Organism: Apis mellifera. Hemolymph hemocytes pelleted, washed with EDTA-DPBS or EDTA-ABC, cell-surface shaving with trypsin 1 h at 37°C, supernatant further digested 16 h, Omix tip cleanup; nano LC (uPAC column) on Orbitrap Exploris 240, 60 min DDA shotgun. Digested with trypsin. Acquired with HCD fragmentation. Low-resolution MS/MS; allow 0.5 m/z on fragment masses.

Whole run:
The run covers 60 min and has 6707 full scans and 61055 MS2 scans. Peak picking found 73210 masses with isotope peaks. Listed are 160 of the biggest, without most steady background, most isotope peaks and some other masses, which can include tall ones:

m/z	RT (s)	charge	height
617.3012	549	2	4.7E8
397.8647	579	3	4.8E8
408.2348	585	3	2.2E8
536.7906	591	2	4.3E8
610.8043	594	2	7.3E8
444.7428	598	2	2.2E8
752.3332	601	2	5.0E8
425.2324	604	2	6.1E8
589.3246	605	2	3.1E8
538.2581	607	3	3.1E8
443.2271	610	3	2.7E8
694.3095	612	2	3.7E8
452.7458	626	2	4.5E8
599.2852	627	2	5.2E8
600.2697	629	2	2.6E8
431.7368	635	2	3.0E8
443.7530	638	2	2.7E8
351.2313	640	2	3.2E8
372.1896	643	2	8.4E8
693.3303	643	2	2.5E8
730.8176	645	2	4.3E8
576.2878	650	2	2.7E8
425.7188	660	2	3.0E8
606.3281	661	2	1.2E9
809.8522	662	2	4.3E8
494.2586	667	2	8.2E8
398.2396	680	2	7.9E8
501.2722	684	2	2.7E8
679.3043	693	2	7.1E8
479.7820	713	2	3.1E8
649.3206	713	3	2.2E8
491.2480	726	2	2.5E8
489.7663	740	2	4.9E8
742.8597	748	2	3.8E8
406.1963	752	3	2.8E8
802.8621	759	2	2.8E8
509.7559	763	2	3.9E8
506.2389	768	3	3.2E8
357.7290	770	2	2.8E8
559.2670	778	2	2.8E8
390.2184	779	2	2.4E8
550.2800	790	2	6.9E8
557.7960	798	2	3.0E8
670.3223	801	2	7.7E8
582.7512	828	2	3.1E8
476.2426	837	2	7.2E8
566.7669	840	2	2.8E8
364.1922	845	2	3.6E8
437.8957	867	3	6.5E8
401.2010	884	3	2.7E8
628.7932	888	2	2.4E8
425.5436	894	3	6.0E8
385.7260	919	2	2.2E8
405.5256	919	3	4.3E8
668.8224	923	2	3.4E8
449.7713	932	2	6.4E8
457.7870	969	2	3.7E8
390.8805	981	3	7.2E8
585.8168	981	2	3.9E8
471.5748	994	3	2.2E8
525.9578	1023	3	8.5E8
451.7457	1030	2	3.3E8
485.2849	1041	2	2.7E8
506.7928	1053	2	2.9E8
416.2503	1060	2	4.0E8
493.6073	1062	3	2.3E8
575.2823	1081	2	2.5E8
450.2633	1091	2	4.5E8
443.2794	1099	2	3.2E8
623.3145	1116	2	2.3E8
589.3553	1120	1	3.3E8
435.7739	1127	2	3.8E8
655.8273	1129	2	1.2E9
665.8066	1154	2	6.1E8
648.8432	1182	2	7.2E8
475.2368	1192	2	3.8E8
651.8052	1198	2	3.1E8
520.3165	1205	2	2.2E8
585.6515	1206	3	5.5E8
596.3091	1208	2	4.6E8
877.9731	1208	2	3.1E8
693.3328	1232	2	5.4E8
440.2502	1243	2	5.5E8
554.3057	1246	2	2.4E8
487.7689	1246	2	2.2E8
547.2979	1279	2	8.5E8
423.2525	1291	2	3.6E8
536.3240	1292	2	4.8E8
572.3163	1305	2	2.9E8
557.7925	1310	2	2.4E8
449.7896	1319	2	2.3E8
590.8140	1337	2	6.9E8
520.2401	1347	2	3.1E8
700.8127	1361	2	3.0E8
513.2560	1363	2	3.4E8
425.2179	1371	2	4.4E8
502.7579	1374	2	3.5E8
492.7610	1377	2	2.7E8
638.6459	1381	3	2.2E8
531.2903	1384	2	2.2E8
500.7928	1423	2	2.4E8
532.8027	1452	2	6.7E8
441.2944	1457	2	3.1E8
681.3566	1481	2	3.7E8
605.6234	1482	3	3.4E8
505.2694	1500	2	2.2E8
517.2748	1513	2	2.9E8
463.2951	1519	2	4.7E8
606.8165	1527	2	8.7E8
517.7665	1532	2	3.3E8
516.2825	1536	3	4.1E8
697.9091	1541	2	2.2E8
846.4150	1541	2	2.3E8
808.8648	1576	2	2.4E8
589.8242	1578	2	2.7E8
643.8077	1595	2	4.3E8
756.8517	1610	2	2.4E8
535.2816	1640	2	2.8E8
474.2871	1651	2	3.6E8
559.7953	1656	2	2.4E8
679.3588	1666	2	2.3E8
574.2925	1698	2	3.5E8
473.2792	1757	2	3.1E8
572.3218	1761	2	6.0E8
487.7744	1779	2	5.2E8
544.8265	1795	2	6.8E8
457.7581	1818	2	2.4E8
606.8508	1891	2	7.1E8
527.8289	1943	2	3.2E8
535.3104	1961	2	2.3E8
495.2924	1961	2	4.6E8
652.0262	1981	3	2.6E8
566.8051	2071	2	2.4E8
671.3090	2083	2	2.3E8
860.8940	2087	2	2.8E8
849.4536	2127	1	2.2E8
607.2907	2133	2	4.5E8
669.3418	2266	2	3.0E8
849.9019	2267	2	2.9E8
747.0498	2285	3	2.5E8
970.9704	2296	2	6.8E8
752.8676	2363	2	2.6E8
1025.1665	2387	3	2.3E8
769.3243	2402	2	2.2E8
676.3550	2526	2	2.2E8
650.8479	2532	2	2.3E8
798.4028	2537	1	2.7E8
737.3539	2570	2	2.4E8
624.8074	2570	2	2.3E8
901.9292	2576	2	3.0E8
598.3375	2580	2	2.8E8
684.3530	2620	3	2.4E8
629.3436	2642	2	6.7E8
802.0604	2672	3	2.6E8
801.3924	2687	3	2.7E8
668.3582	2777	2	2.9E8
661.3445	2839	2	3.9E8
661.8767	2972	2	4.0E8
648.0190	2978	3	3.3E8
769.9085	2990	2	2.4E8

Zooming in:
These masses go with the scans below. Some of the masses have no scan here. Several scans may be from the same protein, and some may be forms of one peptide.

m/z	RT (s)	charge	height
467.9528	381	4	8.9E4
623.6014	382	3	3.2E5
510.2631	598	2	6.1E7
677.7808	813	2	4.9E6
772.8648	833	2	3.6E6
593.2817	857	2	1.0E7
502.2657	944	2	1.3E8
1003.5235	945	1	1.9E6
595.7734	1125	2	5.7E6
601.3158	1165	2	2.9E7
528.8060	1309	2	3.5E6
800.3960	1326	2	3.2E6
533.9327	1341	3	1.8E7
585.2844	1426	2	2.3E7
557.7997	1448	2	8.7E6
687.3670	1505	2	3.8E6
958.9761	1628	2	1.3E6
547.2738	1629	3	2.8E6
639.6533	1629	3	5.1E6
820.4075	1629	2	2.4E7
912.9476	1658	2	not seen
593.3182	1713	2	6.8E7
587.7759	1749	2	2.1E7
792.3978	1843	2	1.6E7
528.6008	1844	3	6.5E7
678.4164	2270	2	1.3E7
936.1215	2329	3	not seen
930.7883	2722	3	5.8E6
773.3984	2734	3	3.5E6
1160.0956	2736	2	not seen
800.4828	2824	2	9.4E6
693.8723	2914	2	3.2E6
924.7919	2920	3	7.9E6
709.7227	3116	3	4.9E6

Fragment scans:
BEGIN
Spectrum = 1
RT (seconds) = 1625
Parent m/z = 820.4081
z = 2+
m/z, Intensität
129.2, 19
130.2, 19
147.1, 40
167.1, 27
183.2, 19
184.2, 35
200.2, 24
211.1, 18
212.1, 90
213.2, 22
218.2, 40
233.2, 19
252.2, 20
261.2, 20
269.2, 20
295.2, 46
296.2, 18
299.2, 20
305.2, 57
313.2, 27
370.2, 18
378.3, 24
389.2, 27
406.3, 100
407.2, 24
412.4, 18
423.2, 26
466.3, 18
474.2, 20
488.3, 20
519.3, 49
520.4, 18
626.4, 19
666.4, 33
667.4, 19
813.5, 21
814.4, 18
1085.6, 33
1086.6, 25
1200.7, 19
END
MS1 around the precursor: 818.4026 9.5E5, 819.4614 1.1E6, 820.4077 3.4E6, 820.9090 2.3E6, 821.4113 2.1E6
Identified fragments:
406.3 y4
305.2 y3
519.3 y5
218.2 y2
147.1 y1
1085.6 y10
666.4 y6
389.2 y4-17
423.2 b5-18
1086.6 y10 iso1
407.2 y4 iso1
200.2 y2-18
813.5 y7
129.2 b2 or y1-18
520.4 y5 iso1
Candidates, best first:
1. AGPNTNGSQFFITSAK (0.99)

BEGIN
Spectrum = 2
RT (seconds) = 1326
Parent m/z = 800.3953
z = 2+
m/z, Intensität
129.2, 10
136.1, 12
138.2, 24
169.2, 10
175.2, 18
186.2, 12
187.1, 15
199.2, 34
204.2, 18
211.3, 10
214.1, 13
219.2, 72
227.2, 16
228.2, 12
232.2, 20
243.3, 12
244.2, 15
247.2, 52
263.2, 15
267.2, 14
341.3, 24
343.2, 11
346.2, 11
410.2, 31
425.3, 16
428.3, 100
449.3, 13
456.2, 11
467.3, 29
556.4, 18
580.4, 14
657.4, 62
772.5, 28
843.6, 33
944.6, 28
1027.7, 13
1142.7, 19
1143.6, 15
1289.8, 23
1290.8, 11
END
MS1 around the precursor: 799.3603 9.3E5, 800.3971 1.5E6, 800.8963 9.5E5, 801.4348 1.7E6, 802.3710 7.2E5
Identified fragments:
428.3 y4
219.2 a2
657.4 y6
247.2 b2
843.6 y8
410.2 y4-18
772.5 y7
944.6 y9
232.2 y2
556.4 y5
175.2 y1
214.1 y2-18
Candidates, best first:
1. VFFDM[+15.9949]TADTKPVGR (0.99)

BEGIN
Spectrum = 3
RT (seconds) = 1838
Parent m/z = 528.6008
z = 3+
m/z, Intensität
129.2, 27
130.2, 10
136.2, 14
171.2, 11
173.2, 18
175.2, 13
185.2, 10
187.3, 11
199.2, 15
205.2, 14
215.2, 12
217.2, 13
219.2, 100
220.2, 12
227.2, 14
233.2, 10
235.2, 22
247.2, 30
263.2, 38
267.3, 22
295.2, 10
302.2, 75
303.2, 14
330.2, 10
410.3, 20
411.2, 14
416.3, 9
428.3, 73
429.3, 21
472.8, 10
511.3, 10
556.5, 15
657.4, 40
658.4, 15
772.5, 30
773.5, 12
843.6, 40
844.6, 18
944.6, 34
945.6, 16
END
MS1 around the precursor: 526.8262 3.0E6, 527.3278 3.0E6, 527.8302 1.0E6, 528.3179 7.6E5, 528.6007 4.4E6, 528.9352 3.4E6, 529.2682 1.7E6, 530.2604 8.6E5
Compared with scan 2, this peptide measures about 16.00 Da lighter. The peaks in common include scan 2's b2, y1, y4, y5, y6, y7, y8 and y9.
Identified fragments:
219.2 a2
428.3 y4
843.6 y8
657.4 y6
944.6 y9
772.5 y7
247.2 b2
429.3 y4 iso1
410.3 y4-18
844.6 y8 iso1
945.6 y9 iso1
556.5 y5
658.4 y6 iso1
175.2 y1
773.5 y7 iso1
472.8 y9(2+)
Candidates, best first:
1. VFFDMTADTKPVGR (0.99)

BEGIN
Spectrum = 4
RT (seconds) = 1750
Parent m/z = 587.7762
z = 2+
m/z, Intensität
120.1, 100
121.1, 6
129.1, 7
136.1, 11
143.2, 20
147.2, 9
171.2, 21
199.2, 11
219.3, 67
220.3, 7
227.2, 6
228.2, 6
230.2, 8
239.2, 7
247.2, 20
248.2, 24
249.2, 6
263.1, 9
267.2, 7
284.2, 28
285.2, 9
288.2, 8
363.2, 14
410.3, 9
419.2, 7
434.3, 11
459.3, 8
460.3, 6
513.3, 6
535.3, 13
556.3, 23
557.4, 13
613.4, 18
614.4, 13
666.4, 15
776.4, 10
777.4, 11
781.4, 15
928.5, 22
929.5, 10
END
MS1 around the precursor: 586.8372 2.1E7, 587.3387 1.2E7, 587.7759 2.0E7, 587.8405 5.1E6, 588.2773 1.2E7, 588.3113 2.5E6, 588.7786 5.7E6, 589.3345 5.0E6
Relative to scan 3, the neutral mass is about 409.24 Da lighter. Recurring here: scan 3's b2. Moved by the same mass: scan 3's y5 to 147.2 (y1 here), y6 to 248.2 (y2 here), y7 to 363.2 (y3 here), y8 to 434.3 (y4 here), y9 to 535.3 (y5 here).
Identified fragments:
120.1 imm(F)
219.3 a2
248.2 y2
928.5 y8
247.2 b2
781.4 y7
666.4 y6
363.2 y3
535.3 y5
434.3 y4
929.5 y8 iso1
147.2 y1
230.2 y2-18 or b2-17
129.1 y1-18
Candidates, best first:
1. VFFDMTADTK (0.99)

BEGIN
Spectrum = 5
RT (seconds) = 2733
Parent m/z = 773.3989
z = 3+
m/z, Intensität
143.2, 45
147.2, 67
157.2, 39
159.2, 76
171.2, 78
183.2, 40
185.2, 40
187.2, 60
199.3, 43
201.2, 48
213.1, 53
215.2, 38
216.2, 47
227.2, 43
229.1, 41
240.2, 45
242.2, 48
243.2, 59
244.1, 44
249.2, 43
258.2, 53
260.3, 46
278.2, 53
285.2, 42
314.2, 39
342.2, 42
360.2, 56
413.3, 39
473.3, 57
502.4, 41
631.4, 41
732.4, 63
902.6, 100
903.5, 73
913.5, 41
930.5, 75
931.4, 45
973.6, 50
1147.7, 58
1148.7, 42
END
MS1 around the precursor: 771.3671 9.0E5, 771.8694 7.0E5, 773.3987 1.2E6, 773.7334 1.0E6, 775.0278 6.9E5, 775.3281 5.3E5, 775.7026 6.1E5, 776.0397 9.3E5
Identified fragments:
902.6 y8
171.2 b2
930.5 b10
903.5 y8 iso1
147.2 y1
732.4 y6
1147.7 y11
258.2 b3
973.6 y9
260.3 y2
931.4 b10 iso1
143.2 a2
240.2 b3-18
1148.7 y11 iso1
502.4 y4
631.4 y5
Candidates, best first:
1. VASSNSAQNAIQSSAGITEELLK (0.99)

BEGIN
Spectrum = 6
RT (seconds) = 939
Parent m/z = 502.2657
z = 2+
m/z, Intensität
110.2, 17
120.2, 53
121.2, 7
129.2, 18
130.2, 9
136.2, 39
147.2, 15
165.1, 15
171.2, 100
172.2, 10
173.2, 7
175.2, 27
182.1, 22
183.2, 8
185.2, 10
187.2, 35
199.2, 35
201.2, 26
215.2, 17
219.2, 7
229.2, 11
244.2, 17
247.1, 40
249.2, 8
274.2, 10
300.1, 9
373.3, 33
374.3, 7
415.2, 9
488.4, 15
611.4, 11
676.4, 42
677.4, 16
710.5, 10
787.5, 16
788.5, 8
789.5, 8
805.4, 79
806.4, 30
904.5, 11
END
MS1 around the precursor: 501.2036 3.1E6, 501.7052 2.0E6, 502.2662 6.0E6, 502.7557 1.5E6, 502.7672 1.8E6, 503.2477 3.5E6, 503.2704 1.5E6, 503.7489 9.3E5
Identified fragments:
171.2 a2
805.4 y7
676.4 y6
199.2 b2
373.3 y3
806.4 y7 iso1
175.2 y1
182.1 b2-17
677.4 y6 iso1
787.5 y7-18
488.4 y4
904.5 y8
274.2 y2
300.1 a3
374.3 y3 iso1
Candidates, best first:
1. VVEGMDVVR (0.99)

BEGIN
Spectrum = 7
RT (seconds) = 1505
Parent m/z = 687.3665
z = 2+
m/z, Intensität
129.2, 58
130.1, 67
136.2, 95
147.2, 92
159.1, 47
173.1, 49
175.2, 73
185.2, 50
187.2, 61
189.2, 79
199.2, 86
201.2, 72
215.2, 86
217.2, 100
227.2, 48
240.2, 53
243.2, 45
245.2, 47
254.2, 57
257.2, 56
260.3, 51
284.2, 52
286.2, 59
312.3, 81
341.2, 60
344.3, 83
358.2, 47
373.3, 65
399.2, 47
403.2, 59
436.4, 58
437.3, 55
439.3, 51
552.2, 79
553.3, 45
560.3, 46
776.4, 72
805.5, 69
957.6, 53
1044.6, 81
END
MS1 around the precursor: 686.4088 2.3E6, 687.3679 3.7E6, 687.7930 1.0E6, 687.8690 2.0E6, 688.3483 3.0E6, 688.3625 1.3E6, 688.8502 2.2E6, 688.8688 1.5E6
Identified fragments:
217.2 b2
147.2 y1
199.2 b2-18
1044.6 y9
312.3 b3-18
189.2 a2
373.3 y3
129.2 y1-18
957.6 y8
260.3 y2
399.2 b4-18
Candidates, best first:
1. DTLSAEQQQLLK (0.99)

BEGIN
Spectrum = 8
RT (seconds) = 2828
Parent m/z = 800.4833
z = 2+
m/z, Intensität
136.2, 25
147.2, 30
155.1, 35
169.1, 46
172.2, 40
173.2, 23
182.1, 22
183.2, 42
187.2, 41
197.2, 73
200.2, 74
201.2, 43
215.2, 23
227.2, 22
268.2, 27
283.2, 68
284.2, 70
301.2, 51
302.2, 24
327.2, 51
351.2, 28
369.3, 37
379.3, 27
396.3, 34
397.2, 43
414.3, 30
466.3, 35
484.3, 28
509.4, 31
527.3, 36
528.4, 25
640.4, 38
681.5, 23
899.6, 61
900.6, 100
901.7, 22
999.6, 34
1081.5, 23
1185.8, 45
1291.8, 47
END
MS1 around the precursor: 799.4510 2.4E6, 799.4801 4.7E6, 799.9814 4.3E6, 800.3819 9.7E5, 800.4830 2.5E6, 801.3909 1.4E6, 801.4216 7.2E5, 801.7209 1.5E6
Identified fragments: none made
Candidates, best first: none found

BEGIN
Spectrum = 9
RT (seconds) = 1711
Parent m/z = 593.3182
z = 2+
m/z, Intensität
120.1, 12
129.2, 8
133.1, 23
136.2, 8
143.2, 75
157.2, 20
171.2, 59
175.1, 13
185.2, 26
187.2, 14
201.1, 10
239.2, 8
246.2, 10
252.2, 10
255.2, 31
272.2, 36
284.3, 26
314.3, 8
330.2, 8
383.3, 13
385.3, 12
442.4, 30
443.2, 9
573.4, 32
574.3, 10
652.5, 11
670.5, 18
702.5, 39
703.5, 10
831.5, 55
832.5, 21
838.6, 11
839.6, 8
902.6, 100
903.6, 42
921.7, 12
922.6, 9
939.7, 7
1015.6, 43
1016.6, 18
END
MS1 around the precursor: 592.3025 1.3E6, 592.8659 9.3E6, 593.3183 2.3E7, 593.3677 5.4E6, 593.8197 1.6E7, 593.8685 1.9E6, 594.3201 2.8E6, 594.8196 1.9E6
Identified fragments:
902.6 y8
143.2 a2
171.2 b2
831.5 y7
1015.6 y9
903.6 y8 iso1
702.5 y6
272.2 y2
573.4 y5
442.4 y4
284.3 b3
832.5 y7 iso1
157.2 y1-18
1016.6 y9 iso1
175.1 y1
385.3 y3
574.3 y5 iso1
703.5 y6 iso1
443.2 y4 iso1
Candidates, best first:
1. AVIAEEMGLPR (0.99)

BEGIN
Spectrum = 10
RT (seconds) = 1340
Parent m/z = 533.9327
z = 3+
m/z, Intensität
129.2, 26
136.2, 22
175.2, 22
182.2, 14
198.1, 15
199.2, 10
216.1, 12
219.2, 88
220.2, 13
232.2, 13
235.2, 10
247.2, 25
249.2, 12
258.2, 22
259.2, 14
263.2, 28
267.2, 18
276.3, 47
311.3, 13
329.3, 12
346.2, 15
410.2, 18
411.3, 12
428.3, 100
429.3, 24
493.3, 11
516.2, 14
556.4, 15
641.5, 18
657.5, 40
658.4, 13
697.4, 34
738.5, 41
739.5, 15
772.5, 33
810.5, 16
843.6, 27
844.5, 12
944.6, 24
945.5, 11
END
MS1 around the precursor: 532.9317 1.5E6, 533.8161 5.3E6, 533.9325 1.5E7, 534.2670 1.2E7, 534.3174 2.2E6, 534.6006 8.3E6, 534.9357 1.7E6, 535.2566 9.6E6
Same neutral mass as scan 2, in a different charge state and at about the same time. Shared peaks include scan 2's y1, y2, y4, y5, y6, y7, y8 and y9.
Identified fragments:
428.3 y4
219.2 a2
657.5 y6
772.5 y7
843.6 y8
247.2 b2
429.3 y4 iso1
944.6 y9
175.2 y1
556.4 y5
232.2 y2
658.4 y6 iso1
844.5 y8 iso1
945.5 y9 iso1
Candidates, best first:
1. VFFDM[+15.9949]TADTKPVGR (0.99)

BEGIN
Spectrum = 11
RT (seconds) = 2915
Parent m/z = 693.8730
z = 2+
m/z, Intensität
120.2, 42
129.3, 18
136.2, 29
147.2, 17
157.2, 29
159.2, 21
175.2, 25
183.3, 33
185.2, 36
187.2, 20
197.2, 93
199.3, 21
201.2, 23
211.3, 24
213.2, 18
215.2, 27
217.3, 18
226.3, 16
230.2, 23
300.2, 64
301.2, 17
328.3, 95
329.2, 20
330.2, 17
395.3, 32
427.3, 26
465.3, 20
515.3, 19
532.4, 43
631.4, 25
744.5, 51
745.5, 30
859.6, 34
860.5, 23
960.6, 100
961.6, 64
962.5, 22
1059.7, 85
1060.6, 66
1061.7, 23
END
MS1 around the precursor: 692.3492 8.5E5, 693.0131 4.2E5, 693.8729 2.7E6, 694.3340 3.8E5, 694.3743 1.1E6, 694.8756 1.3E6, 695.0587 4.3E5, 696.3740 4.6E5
Identified fragments:
960.6 y8
328.3 b3
197.2 b2-18
1059.7 y9
1060.6 y9 iso1
300.2 a3
961.6 y8 iso1
744.5 y6
532.4 y4
859.6 y7
395.3 y3
745.5 y6 iso1
157.2 y1-18
136.2 imm(Y)
215.2 b2
427.3 b4
175.2 y1
631.4 y5
860.5 y7 iso1
187.2 a2
515.3 y4-17
Candidates, best first:
1. [+42.0106]-TAIVTDLVHGYR (0.99)

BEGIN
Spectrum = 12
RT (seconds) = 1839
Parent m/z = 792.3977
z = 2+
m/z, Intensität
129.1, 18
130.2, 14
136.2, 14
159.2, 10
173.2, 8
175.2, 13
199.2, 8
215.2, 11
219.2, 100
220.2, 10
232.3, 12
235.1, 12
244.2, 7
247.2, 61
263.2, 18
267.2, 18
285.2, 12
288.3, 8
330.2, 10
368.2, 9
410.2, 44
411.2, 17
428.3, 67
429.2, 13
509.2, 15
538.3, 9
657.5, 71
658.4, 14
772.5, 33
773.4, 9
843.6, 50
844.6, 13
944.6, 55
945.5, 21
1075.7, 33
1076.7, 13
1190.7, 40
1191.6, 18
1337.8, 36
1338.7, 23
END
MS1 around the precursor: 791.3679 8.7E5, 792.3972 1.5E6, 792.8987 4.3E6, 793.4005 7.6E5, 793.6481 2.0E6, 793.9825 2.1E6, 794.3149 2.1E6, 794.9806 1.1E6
Same neutral mass as scan 3, in a different charge state and at about the same time. Recurring here: scan 3's b2, y1, y4, y6, y7, y8 and y9.
Identified fragments:
219.2 a2
657.5 y6
428.3 y4
247.2 b2
944.6 y9
843.6 y8
410.2 y4-18
1190.7 y11
1337.8 y12
1075.7 y10
772.5 y7
1338.7 y12 iso1
945.5 y9 iso1
1191.6 y11 iso1
411.2 y4-18 iso1
509.2 b4
658.4 y6 iso1
175.2 y1
844.6 y8 iso1
1076.7 y10 iso1
429.2 y4 iso1
232.3 y2
215.2 y2-17
773.4 y7 iso1
538.3 y10(2+) or y5-18
Candidates, best first:
1. VFFDMTADTKPVGR (0.99)

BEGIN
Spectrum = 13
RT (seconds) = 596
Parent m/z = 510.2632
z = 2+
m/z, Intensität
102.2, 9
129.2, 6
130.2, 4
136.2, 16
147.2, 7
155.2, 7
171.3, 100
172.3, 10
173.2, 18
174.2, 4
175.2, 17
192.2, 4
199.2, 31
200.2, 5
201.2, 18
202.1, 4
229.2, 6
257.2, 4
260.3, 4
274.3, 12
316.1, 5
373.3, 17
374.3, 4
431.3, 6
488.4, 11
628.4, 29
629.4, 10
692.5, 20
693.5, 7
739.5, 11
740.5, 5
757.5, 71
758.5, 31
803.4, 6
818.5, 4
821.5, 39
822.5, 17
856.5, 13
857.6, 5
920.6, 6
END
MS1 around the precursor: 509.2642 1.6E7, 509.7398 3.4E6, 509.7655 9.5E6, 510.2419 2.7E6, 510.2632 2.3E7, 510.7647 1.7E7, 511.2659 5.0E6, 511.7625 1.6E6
Relative to scan 6, this peptide measures about 16.00 Da heavier. Shared peaks include that scan's b2, y1, y2, y3 and y4. Moved by the same mass: scan 6's y6 to 692.5, y7 to 821.5, y8 to 920.6.
Identified fragments:
171.3 a2
821.5 y7
199.2 b2
692.5 y6
175.2 y1
822.5 y7 iso1
373.3 y3
274.3 y2
488.4 y4
693.5 y6 iso1
920.6 y8
803.4 y7-18
257.2 y2-17
374.3 y3 iso1
Candidates, best first:
1. VVEGM[+15.9949]DVVR (0.99)

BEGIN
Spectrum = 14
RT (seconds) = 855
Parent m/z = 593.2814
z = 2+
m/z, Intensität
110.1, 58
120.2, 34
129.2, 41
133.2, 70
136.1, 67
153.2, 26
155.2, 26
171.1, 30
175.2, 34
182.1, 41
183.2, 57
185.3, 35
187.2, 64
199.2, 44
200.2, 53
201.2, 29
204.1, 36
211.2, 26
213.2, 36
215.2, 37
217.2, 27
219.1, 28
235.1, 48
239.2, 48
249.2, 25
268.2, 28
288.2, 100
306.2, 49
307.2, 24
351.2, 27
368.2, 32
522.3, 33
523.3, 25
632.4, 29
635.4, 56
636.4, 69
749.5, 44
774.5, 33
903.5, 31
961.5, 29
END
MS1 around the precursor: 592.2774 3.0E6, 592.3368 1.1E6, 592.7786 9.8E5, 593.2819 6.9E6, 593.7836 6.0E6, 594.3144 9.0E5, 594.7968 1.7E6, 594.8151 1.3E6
Identified fragments:
133.2 y1
635.4 b6
239.2 b2
204.1 y2
522.3 b5
368.2 b3
351.2 y3
211.2 a2
Candidates, best first:
1. HTEPGILSM[+15.9949]AN (0.99)

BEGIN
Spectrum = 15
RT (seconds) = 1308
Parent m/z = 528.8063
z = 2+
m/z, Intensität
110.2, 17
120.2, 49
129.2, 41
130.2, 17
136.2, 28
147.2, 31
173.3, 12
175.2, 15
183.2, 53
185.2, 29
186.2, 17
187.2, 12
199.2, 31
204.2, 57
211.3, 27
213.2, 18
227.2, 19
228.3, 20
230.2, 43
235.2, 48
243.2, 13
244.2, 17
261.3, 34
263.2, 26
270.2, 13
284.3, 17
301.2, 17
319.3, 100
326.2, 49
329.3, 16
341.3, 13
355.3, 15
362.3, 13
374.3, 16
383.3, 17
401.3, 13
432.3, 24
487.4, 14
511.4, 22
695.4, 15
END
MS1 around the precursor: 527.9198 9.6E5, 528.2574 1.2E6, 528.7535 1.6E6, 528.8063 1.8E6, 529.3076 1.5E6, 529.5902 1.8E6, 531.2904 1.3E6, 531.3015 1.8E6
Identified fragments:
230.2 b2
129.2 y1-18
261.3 y2
147.2 y1
213.2 b2-17
301.2 a3
244.2 y2-17 or y4(2+)
329.3 b3
374.3 y3
487.4 y4
243.2 y2-18
Candidates, best first:
1. DNVQILINK (0.98)

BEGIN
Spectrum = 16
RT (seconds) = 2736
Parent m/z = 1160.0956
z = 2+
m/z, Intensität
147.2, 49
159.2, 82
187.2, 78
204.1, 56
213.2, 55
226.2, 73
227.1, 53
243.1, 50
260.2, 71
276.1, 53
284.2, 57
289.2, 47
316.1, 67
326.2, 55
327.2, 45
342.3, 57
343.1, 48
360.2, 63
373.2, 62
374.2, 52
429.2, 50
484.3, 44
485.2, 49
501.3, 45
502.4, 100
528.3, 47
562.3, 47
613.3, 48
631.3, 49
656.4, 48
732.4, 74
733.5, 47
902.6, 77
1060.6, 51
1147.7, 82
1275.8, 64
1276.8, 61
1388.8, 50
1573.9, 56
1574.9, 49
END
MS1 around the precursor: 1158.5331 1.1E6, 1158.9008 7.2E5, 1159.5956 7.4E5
Identified fragments:
502.4 y4
1147.7 y11
902.6 y8
732.4 y6
260.2 y2
1275.8 y12
373.2 y3
1276.8 y12 iso1
1573.9 y15
1060.6 y10
1388.8 y13
631.3 y5
147.2 y1
1574.9 y15 iso1
528.3 b6-18
Candidates, best first:
1. VASSNSAQNAIQSSAGITEELLK isolated at M+1 (0.98)

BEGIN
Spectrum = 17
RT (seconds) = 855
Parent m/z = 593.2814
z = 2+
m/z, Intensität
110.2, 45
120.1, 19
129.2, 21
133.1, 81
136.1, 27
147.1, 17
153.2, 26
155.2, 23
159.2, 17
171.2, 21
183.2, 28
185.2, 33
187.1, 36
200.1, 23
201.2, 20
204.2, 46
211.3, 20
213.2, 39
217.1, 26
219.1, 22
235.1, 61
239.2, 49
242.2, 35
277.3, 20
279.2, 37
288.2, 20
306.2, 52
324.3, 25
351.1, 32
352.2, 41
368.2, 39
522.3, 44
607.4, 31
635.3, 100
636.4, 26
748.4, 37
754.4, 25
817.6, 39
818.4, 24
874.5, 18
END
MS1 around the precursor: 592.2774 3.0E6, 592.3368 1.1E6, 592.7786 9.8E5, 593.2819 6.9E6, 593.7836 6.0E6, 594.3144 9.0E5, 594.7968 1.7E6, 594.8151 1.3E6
The same precursor as scan 14 and at about the same time. Recurring here: that scan's b2, b3, b5, b6, y1, y2 and y3.
Identified fragments:
635.3 b6
133.1 y1
239.2 b2
204.2 y2
522.3 b5
368.2 b3
748.4 b7
351.1 y3
636.4 b6 iso1
818.4 y8
211.3 a2
Candidates, best first:
1. HTEPGILSM[+15.9949]AN (0.99)

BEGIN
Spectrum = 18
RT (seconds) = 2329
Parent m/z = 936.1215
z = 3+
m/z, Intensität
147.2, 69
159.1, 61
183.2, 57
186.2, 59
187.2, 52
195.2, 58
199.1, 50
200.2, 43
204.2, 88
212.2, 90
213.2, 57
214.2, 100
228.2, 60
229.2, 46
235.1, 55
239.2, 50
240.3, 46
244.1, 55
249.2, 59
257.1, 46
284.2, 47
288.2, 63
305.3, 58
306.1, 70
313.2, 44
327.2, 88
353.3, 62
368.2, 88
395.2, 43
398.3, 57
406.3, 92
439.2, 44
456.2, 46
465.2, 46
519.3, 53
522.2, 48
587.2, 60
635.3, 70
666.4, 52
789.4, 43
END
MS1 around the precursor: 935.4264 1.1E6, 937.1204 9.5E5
Compared with scan 14, this peptide measures about 1620.79 Da heavier. Shared peaks include scan 14's b2, b3, b5 and b6.
Identified fragments:
406.3 y4
368.2 b3
635.3 b6
147.2 y1
305.3 y3
519.3 y5
666.4 y6
239.2 b2
522.2 b5
465.2 b4
Candidates, best first:
1. HTEPGILSM[+15.9949]ANAGPNTNGSQFFITSAK (0.90)

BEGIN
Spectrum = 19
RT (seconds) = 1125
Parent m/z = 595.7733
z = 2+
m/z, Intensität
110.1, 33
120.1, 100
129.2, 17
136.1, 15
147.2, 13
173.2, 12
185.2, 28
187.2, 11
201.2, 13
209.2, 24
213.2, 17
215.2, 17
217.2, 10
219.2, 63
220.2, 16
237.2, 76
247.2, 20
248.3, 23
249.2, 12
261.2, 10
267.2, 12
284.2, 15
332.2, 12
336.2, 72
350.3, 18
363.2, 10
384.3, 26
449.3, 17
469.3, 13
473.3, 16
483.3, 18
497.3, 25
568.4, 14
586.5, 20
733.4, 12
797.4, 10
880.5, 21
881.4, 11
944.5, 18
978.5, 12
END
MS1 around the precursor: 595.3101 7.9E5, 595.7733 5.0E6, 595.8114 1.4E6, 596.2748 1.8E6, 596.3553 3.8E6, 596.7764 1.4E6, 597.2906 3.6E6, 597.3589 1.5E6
Compared with scan 4, the neutral mass is about 15.99 Da heavier. Shared peaks include scan 4's b2, y1, y2 and y3. Shifted by that mass: that scan's y7 to 797.4, y8 to 944.5.
Identified fragments:
120.1 imm(F)
219.2 a2
248.3 y2
247.2 b2
944.5 y8
129.2 y1-18
147.2 y1
363.2 y3
797.4 y7
Candidates, best first:
1. VFFDM[+15.9949]TADTK (0.85)
2. anything else (0.15)

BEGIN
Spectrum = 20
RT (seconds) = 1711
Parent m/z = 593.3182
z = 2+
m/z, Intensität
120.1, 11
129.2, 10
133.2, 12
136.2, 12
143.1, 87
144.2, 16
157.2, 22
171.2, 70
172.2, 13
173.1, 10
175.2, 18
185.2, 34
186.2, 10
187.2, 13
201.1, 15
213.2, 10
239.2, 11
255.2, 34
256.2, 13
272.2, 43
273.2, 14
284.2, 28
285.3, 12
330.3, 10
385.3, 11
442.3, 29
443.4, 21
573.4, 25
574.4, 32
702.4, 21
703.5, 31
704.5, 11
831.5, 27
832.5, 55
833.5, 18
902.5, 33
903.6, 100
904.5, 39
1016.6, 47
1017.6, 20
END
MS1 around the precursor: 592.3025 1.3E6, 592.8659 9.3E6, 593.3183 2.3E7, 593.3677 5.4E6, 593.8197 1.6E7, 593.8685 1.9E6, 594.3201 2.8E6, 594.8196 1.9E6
Same precursor as scan 9 and at about the same time. Recurring here: scan 9's y1, y2, y3, y4, y5, y6, y7 and y8.
Identified fragments:
143.1 a2
171.2 b2
272.2 y2
255.2 y2-17
902.5 y8
442.3 y4
284.2 b3
831.5 y7
573.4 y5
157.2 y1-18
702.4 y6
175.2 y1
385.3 y3
Candidates, best first:
1. AVIAEEMGLPR (0.99)

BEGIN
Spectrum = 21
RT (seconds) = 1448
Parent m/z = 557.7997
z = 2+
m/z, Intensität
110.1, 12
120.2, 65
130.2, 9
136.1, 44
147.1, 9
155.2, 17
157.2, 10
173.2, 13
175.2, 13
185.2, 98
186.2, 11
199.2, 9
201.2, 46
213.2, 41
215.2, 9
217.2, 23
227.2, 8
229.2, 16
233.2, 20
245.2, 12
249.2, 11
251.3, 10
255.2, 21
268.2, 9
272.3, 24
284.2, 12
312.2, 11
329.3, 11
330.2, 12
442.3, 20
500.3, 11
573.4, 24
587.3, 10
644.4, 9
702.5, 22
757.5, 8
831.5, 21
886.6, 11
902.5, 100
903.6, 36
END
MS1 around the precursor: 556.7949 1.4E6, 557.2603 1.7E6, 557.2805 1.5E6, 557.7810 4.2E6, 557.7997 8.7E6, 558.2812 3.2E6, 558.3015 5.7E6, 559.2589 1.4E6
Against scan 9, this peptide measures about 71.04 Da lighter. The peaks in common include that scan's y1, y2, y4, y5, y6, y7 and y8. Shifted by that mass: that scan's b3 to 213.2 (b2 here).
Identified fragments:
902.5 y8
185.2 a2
213.2 b2
903.6 y8 iso1
272.3 y2
573.4 y5
702.5 y6
255.2 y2-17
831.5 y7
442.3 y4
175.2 y1
284.2 b3
157.2 y1-18
Candidates, best first:
1. VIAEEMGLPR (0.99)

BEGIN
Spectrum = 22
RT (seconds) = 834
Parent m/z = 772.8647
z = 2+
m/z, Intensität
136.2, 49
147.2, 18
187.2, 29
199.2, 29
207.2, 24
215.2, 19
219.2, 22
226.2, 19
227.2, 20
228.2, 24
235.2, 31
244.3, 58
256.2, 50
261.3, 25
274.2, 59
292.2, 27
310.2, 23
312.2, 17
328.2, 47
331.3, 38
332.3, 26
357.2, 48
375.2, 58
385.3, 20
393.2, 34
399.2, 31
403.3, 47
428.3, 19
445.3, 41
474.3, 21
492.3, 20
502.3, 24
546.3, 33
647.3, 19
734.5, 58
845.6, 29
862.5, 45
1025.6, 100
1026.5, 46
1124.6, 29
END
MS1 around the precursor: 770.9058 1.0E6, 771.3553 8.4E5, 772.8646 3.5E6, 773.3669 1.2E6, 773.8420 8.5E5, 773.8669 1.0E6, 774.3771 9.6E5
Identified fragments:
1025.6 y9
274.2 b3
244.3 y2
734.5 y7
256.2 b3-18
136.2 imm(Y)
403.3 b4-18
1026.5 y9 iso1
862.5 y8
445.3 y4
331.3 y3
393.2 a4
546.3 y5
845.6 y8-17
187.2 b2
1124.6 y10
502.3 b5-18
227.2 y2-17
492.3 a5
647.3 y6
428.3 y4-17
226.2 y2-18
147.2 y1
Candidates, best first:
1. EGSFVYQSTTNSPK (0.99)

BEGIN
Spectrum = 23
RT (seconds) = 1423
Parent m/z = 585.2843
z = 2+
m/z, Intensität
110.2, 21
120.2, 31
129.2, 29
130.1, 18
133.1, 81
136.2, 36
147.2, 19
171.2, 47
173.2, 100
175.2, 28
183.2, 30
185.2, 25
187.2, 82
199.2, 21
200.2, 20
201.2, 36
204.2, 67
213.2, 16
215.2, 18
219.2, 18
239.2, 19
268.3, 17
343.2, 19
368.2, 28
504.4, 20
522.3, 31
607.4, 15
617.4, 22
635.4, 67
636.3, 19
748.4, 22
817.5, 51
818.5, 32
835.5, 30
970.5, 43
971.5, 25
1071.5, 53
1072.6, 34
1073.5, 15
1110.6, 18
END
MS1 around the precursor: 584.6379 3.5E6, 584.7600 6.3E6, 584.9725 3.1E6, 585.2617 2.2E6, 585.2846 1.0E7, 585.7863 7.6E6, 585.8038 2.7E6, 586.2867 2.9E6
Relative to scan 14, the neutral mass is about 15.99 Da lighter. Recurring here: scan 14's b2, b3, b5, b6, y1 and y2.
Identified fragments:
133.1 y1
635.4 b6
204.2 y2
817.5 b8-18
818.5 b8-18 iso1
522.3 b5
835.5 b8
368.2 b3
748.4 b7
617.4 b6-18
504.4 b5-18
636.3 b6 iso1
239.2 b2
607.4 a6
Candidates, best first:
1. HTEPGILSMAN (0.99)

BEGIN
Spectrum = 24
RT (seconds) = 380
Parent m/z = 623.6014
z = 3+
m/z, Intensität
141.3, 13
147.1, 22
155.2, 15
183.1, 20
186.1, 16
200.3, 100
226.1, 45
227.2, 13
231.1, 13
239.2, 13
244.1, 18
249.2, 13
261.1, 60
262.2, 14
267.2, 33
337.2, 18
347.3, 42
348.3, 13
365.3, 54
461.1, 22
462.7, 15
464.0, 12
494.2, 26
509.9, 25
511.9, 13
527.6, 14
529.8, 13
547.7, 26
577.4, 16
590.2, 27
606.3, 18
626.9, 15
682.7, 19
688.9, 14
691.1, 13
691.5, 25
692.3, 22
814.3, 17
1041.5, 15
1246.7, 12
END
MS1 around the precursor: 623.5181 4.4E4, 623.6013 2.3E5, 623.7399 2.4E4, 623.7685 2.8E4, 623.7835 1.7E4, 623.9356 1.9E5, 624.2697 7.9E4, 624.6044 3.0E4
Identified fragments:
200.3 a2
261.1 y2
365.3 b3
590.2 y5
494.2 b4
691.5 y6
461.1 y4
147.1 y1
183.1 b3(2+)
244.1 y2-17
606.3 b5-17
337.2 a3
1041.5 b9
231.1 y4(2+)
529.8 y9(2+)
464.0 b8(2+)
1246.7 y11
Candidates, best first:
1. NIHEESTDDHTEAENK (0.99)

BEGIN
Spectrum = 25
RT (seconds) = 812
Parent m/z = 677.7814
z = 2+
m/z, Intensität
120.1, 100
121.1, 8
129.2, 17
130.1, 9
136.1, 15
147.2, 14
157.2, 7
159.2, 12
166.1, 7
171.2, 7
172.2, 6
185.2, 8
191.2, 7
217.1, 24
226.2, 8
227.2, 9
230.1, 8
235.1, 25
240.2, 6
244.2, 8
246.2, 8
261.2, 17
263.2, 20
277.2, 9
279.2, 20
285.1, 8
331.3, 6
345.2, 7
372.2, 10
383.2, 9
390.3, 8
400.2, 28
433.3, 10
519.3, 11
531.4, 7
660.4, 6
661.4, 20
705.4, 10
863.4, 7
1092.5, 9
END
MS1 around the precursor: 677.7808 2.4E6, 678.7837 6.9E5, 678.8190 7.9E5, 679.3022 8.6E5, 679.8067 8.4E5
Identified fragments:
235.1 a2
263.2 b2
129.2 y1-18
261.2 y2
147.2 y1
159.2 imm(W)
519.3 y4
705.4 y5
372.2 y3-18
1092.5 y10
244.2 y2-17
390.3 y3
246.2 b2-17
863.4 y7
Candidates, best first:
1. FDGGDSAWEENK (0.99)

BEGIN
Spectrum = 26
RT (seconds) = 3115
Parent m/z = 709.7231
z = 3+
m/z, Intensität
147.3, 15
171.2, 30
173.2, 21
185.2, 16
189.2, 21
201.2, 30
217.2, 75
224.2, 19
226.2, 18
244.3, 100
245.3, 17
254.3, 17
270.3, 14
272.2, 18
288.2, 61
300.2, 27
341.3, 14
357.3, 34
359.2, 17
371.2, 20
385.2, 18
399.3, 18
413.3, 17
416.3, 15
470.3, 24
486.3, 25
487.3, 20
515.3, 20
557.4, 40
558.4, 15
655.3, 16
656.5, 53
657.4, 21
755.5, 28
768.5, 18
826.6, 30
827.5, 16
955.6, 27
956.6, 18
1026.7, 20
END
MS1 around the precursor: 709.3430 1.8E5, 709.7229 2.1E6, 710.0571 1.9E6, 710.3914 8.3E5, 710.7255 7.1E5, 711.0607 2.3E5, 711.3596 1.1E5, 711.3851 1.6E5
Identified fragments: none made
Candidates, best first: no peptide assigned

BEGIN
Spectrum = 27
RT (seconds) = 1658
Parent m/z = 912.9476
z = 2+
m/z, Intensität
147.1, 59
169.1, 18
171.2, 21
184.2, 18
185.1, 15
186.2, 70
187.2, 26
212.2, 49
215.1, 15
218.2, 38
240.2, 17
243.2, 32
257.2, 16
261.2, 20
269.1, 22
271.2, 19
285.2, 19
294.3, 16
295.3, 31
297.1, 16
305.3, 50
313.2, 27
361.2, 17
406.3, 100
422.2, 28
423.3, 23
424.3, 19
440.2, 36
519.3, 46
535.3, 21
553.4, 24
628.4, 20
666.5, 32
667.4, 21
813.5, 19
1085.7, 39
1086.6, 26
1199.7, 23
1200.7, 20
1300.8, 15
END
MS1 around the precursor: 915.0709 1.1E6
Compared with scan 1, this peptide measures about 185.08 Da heavier. The peaks in common include that scan's y1, y2, y3, y4, y5, y6, y7 and y10.
Identified fragments:
406.3 y4
186.2 b2
147.1 y1
305.3 y3
519.3 y5
1085.7 y10
218.2 y2
666.5 y6
1086.6 y10 iso1
1199.7 y11
1200.7 y11 iso1
813.5 y7
169.1 b2-17
240.2 b3-17
257.2 b3
297.1 b4-17
1300.8 y12
Candidates, best first:
1. ANAGPNTNGSQFFITSAK (0.99)

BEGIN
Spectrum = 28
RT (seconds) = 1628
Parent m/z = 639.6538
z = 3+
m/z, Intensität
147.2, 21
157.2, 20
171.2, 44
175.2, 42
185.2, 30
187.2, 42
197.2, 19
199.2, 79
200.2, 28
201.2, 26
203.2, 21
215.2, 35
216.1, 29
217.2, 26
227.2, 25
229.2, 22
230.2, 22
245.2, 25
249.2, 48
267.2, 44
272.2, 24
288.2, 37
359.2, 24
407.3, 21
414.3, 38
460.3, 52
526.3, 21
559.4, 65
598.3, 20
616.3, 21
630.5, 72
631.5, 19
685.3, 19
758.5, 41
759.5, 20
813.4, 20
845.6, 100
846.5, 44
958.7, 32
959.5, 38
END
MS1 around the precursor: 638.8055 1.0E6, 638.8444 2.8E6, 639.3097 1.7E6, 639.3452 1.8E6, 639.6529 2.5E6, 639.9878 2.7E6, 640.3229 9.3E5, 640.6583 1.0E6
Identified fragments:
845.6 y8
630.5 y6
559.4 y5
460.3 y4
846.5 y8 iso1
267.2 b2
175.2 y1
758.5 y7
959.5 b8
414.3 b3
958.7 y9
359.2 y3
229.2 y2-17
616.3 b5
157.2 y1-18
813.4 b7-18
759.5 y7 iso1
598.3 b5-18
685.3 b6-18
631.5 y6 iso1
Candidates, best first:
1. EHFSDSQQLSQAVTIAR (0.99)

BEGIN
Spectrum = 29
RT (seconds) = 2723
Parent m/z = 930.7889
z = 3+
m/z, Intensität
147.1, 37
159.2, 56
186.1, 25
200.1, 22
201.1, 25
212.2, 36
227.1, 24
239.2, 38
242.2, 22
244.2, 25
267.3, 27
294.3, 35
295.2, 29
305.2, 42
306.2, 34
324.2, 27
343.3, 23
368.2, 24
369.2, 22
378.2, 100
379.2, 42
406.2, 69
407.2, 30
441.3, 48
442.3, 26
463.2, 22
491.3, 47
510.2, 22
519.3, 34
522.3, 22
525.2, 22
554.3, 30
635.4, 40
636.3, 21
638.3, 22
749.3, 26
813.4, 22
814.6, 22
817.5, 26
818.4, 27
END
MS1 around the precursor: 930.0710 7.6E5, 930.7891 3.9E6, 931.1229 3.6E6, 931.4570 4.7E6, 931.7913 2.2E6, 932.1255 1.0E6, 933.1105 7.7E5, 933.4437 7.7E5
Relative to scan 18, this peptide measures about 16.00 Da lighter. The peaks in common include that scan's b2, b3, b5, b6, y1, y3, y4 and y5.
Identified fragments:
406.2 y4
305.2 y3
635.4 b6
239.2 b2
147.1 y1
519.3 y5
817.5 b8-18
201.1 y2-17
368.2 b3
813.4 y7
522.3 b5
200.1 y2-18
636.3 b6 iso1
Candidates, best first:
1. HTEPGILSMANAGPNTNGSQFFITSAK (0.90)

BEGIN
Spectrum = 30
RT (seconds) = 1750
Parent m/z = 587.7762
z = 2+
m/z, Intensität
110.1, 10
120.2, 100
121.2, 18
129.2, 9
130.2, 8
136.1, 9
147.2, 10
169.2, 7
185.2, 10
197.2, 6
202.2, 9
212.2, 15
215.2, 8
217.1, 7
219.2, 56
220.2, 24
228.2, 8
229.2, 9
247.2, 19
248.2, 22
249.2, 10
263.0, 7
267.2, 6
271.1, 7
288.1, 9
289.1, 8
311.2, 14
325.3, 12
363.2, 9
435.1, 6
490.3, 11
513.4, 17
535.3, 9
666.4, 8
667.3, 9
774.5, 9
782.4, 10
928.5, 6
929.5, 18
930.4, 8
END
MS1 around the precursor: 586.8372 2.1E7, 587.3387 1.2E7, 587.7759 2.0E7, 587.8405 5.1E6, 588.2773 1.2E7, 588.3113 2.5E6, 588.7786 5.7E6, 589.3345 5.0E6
Same precursor as scan 4 and at about the same time. Recurring here: that scan's b2, y1, y2, y3, y5, y6 and y8.
Identified fragments:
120.2 imm(F)
219.2 a2
248.2 y2
247.2 b2
147.2 y1
129.2 y1-18
363.2 y3
229.2 b2-18
535.3 y5
666.4 y6
928.5 y8
Candidates, best first:
1. VFFDMTADTK (0.99)

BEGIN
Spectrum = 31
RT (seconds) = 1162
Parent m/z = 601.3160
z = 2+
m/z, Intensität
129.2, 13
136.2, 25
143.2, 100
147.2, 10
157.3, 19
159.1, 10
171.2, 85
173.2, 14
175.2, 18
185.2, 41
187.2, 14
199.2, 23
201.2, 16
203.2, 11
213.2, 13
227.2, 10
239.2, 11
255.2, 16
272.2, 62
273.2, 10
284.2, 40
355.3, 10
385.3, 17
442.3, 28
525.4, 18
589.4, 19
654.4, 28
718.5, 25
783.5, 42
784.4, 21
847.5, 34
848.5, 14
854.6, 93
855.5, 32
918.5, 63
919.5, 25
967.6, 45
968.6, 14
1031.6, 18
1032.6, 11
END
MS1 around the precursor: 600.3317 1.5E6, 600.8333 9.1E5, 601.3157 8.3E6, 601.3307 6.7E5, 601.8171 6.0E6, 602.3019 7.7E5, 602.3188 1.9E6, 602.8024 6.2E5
Compared with scan 9, this peptide measures about 16.00 Da heavier. Shared peaks include that scan's b2, b3, y1, y2, y3 and y4. Moved by the same mass: that scan's y5 to 589.4, y6 to 718.5, y7 to 847.5, y8 to 918.5, y9 to 1031.6.
Identified fragments:
143.2 a2
171.2 b2
918.5 y8
272.2 y2
284.2 b3
847.5 y7
442.3 y4
919.5 y8 iso1
718.5 y6
589.4 y5
175.2 y1
1031.6 y9
385.3 y3
255.2 y2-17
848.5 y7 iso1
1032.6 y9 iso1
355.3 b4
Candidates, best first:
1. AVIAEEM[+15.9949]GLPR (0.99)

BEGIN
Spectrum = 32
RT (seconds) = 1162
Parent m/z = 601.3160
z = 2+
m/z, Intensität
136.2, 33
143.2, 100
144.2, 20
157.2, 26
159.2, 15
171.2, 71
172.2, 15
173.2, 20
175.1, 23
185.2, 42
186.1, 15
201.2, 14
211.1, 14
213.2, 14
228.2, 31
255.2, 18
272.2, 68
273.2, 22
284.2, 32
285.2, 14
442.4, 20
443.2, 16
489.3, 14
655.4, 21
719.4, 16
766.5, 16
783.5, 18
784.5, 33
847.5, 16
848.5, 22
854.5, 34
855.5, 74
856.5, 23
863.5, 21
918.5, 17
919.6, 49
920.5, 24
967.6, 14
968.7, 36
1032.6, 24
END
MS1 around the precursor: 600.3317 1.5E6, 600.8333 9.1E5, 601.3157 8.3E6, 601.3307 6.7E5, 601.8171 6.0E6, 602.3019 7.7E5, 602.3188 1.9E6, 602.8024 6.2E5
The same precursor as scan 31 and at about the same time. Shared peaks include scan 31's b2, b3, y1, y2, y4, y7 and y8.
Identified fragments:
143.2 a2
171.2 b2
272.2 y2
284.2 b3
157.2 y1-18
175.1 y1
442.4 y4
255.2 y2-17
918.5 y8
847.5 y7
Candidates, best first:
1. AVIAEEM[+15.9949]GLPR (0.99)

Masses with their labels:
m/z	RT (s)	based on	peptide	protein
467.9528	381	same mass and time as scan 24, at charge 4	NIHEESTDDHTEAENK	Aminoacyl tRNA synthase complex-interacting multifunctional protein 2 isoform X1 (A0A7M7R5T1)
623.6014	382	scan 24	NIHEESTDDHTEAENK	Aminoacyl tRNA synthase complex-interacting multifunctional protein 2 isoform X1 (A0A7M7R5T1)
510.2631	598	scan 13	VVEGM[+15.9949]DVVR	Peptidyl-prolyl cis-trans isomerase (A0A7M7R6M6)
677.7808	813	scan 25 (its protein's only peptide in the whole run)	FDGGDSAWEENK	Cysteine-rich with EGF-like domain protein 2 (A0A7M7R801) (rests on one peptide)
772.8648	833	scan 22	EGSFVYQSTTNSPK	Aminoacyl tRNA synthase complex-interacting multifunctional protein 2 isoform X1 (A0A7M7R5T1)
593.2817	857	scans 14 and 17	HTEPGILSM[+15.9949]AN	Peptidyl-prolyl cis-trans isomerase (A0A7M7R6M6)
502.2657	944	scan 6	VVEGMDVVR	Peptidyl-prolyl cis-trans isomerase (A0A7M7R6M6)
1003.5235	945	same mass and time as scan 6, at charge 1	VVEGMDVVR	Peptidyl-prolyl cis-trans isomerase (A0A7M7R6M6)
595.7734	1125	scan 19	VFFDM[+15.9949]TADTK	Peptidyl-prolyl cis-trans isomerase (A0A7M7R6M6)
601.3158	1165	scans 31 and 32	AVIAEEM[+15.9949]GLPR	Peptidyl-prolyl cis-trans isomerase (A0A7M7R6M6)
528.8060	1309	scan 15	DNVQILINK	Ribosome biogenesis regulatory protein (A0A7M7GYJ4)
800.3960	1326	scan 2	VFFDM[+15.9949]TADTKPVGR	Peptidyl-prolyl cis-trans isomerase (A0A7M7R6M6)
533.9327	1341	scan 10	VFFDM[+15.9949]TADTKPVGR	Peptidyl-prolyl cis-trans isomerase (A0A7M7R6M6)
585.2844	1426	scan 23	HTEPGILSMAN	Peptidyl-prolyl cis-trans isomerase (A0A7M7R6M6)
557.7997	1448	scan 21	VIAEEMGLPR	Peptidyl-prolyl cis-trans isomerase (A0A7M7R6M6)
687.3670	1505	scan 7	DTLSAEQQQLLK	Structural maintenance of chromosomes protein (A0A7M7TF53)
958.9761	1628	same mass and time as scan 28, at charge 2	EHFSDSQQLSQAVTIAR	Ribosome biogenesis regulatory protein (A0A7M7GYJ4)
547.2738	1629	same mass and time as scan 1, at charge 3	AGPNTNGSQFFITSAK	Peptidyl-prolyl cis-trans isomerase (A0A7M7R6M6)
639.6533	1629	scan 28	EHFSDSQQLSQAVTIAR	Ribosome biogenesis regulatory protein (A0A7M7GYJ4)
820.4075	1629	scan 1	AGPNTNGSQFFITSAK	Peptidyl-prolyl cis-trans isomerase (A0A7M7R6M6)
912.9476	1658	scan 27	ANAGPNTNGSQFFITSAK	Peptidyl-prolyl cis-trans isomerase (A0A7M7R6M6)
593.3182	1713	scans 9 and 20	AVIAEEMGLPR	Peptidyl-prolyl cis-trans isomerase (A0A7M7R6M6)
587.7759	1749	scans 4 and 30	VFFDMTADTK	Peptidyl-prolyl cis-trans isomerase (A0A7M7R6M6)
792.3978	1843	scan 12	VFFDMTADTKPVGR	Peptidyl-prolyl cis-trans isomerase (A0A7M7R6M6)
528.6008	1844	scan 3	VFFDMTADTKPVGR	Peptidyl-prolyl cis-trans isomerase (A0A7M7R6M6)
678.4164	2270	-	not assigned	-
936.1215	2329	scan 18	HTEPGILSM[+15.9949]ANAGPNTNGSQFFITSAK	Peptidyl-prolyl cis-trans isomerase (A0A7M7R6M6)
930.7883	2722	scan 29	HTEPGILSMANAGPNTNGSQFFITSAK	Peptidyl-prolyl cis-trans isomerase (A0A7M7R6M6)
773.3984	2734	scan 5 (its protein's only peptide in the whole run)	VASSNSAQNAIQSSAGITEELLK	Coronin (A0A7M7GZA0) (rests on one peptide)
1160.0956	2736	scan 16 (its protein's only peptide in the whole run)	VASSNSAQNAIQSSAGITEELLK isolated at M+1	Coronin (A0A7M7GZA0) (rests on one peptide)
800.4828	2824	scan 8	not assigned	-
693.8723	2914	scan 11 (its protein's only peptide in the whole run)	[+42.0106]-TAIVTDLVHGYR	Elongation of very long chain fatty acids protein (A0A7M7R7A4) (rests on one peptide)
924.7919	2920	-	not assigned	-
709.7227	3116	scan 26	not assigned	-

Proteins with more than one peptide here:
- Scans 1, 2, 3, 4, 6, 9, 10, 12, 13, 14, 17, 18, 19, 20, 21, 23, 27, 29, 30, 31 and 32: 9 peptides of Peptidyl-prolyl cis-trans isomerase (409890, A0A7M7R6M6). These scans cover residues 40-64, 137-163 and 177-185 of its 209 residues.
- Scans 15 and 28: 2 peptides of Ribosome biogenesis regulatory protein (411192, A0A7M7GYJ4). These scans cover residues 65-73 and 211-227 of its 339 residues.
- Scans 22 and 24: 2 peptides of Aminoacyl tRNA synthase complex-interacting multifunctional protein 2 isoform X1 (409404, A0A7M7R5T1). These scans cover residues 31-46 and 155-168 of its 298 residues.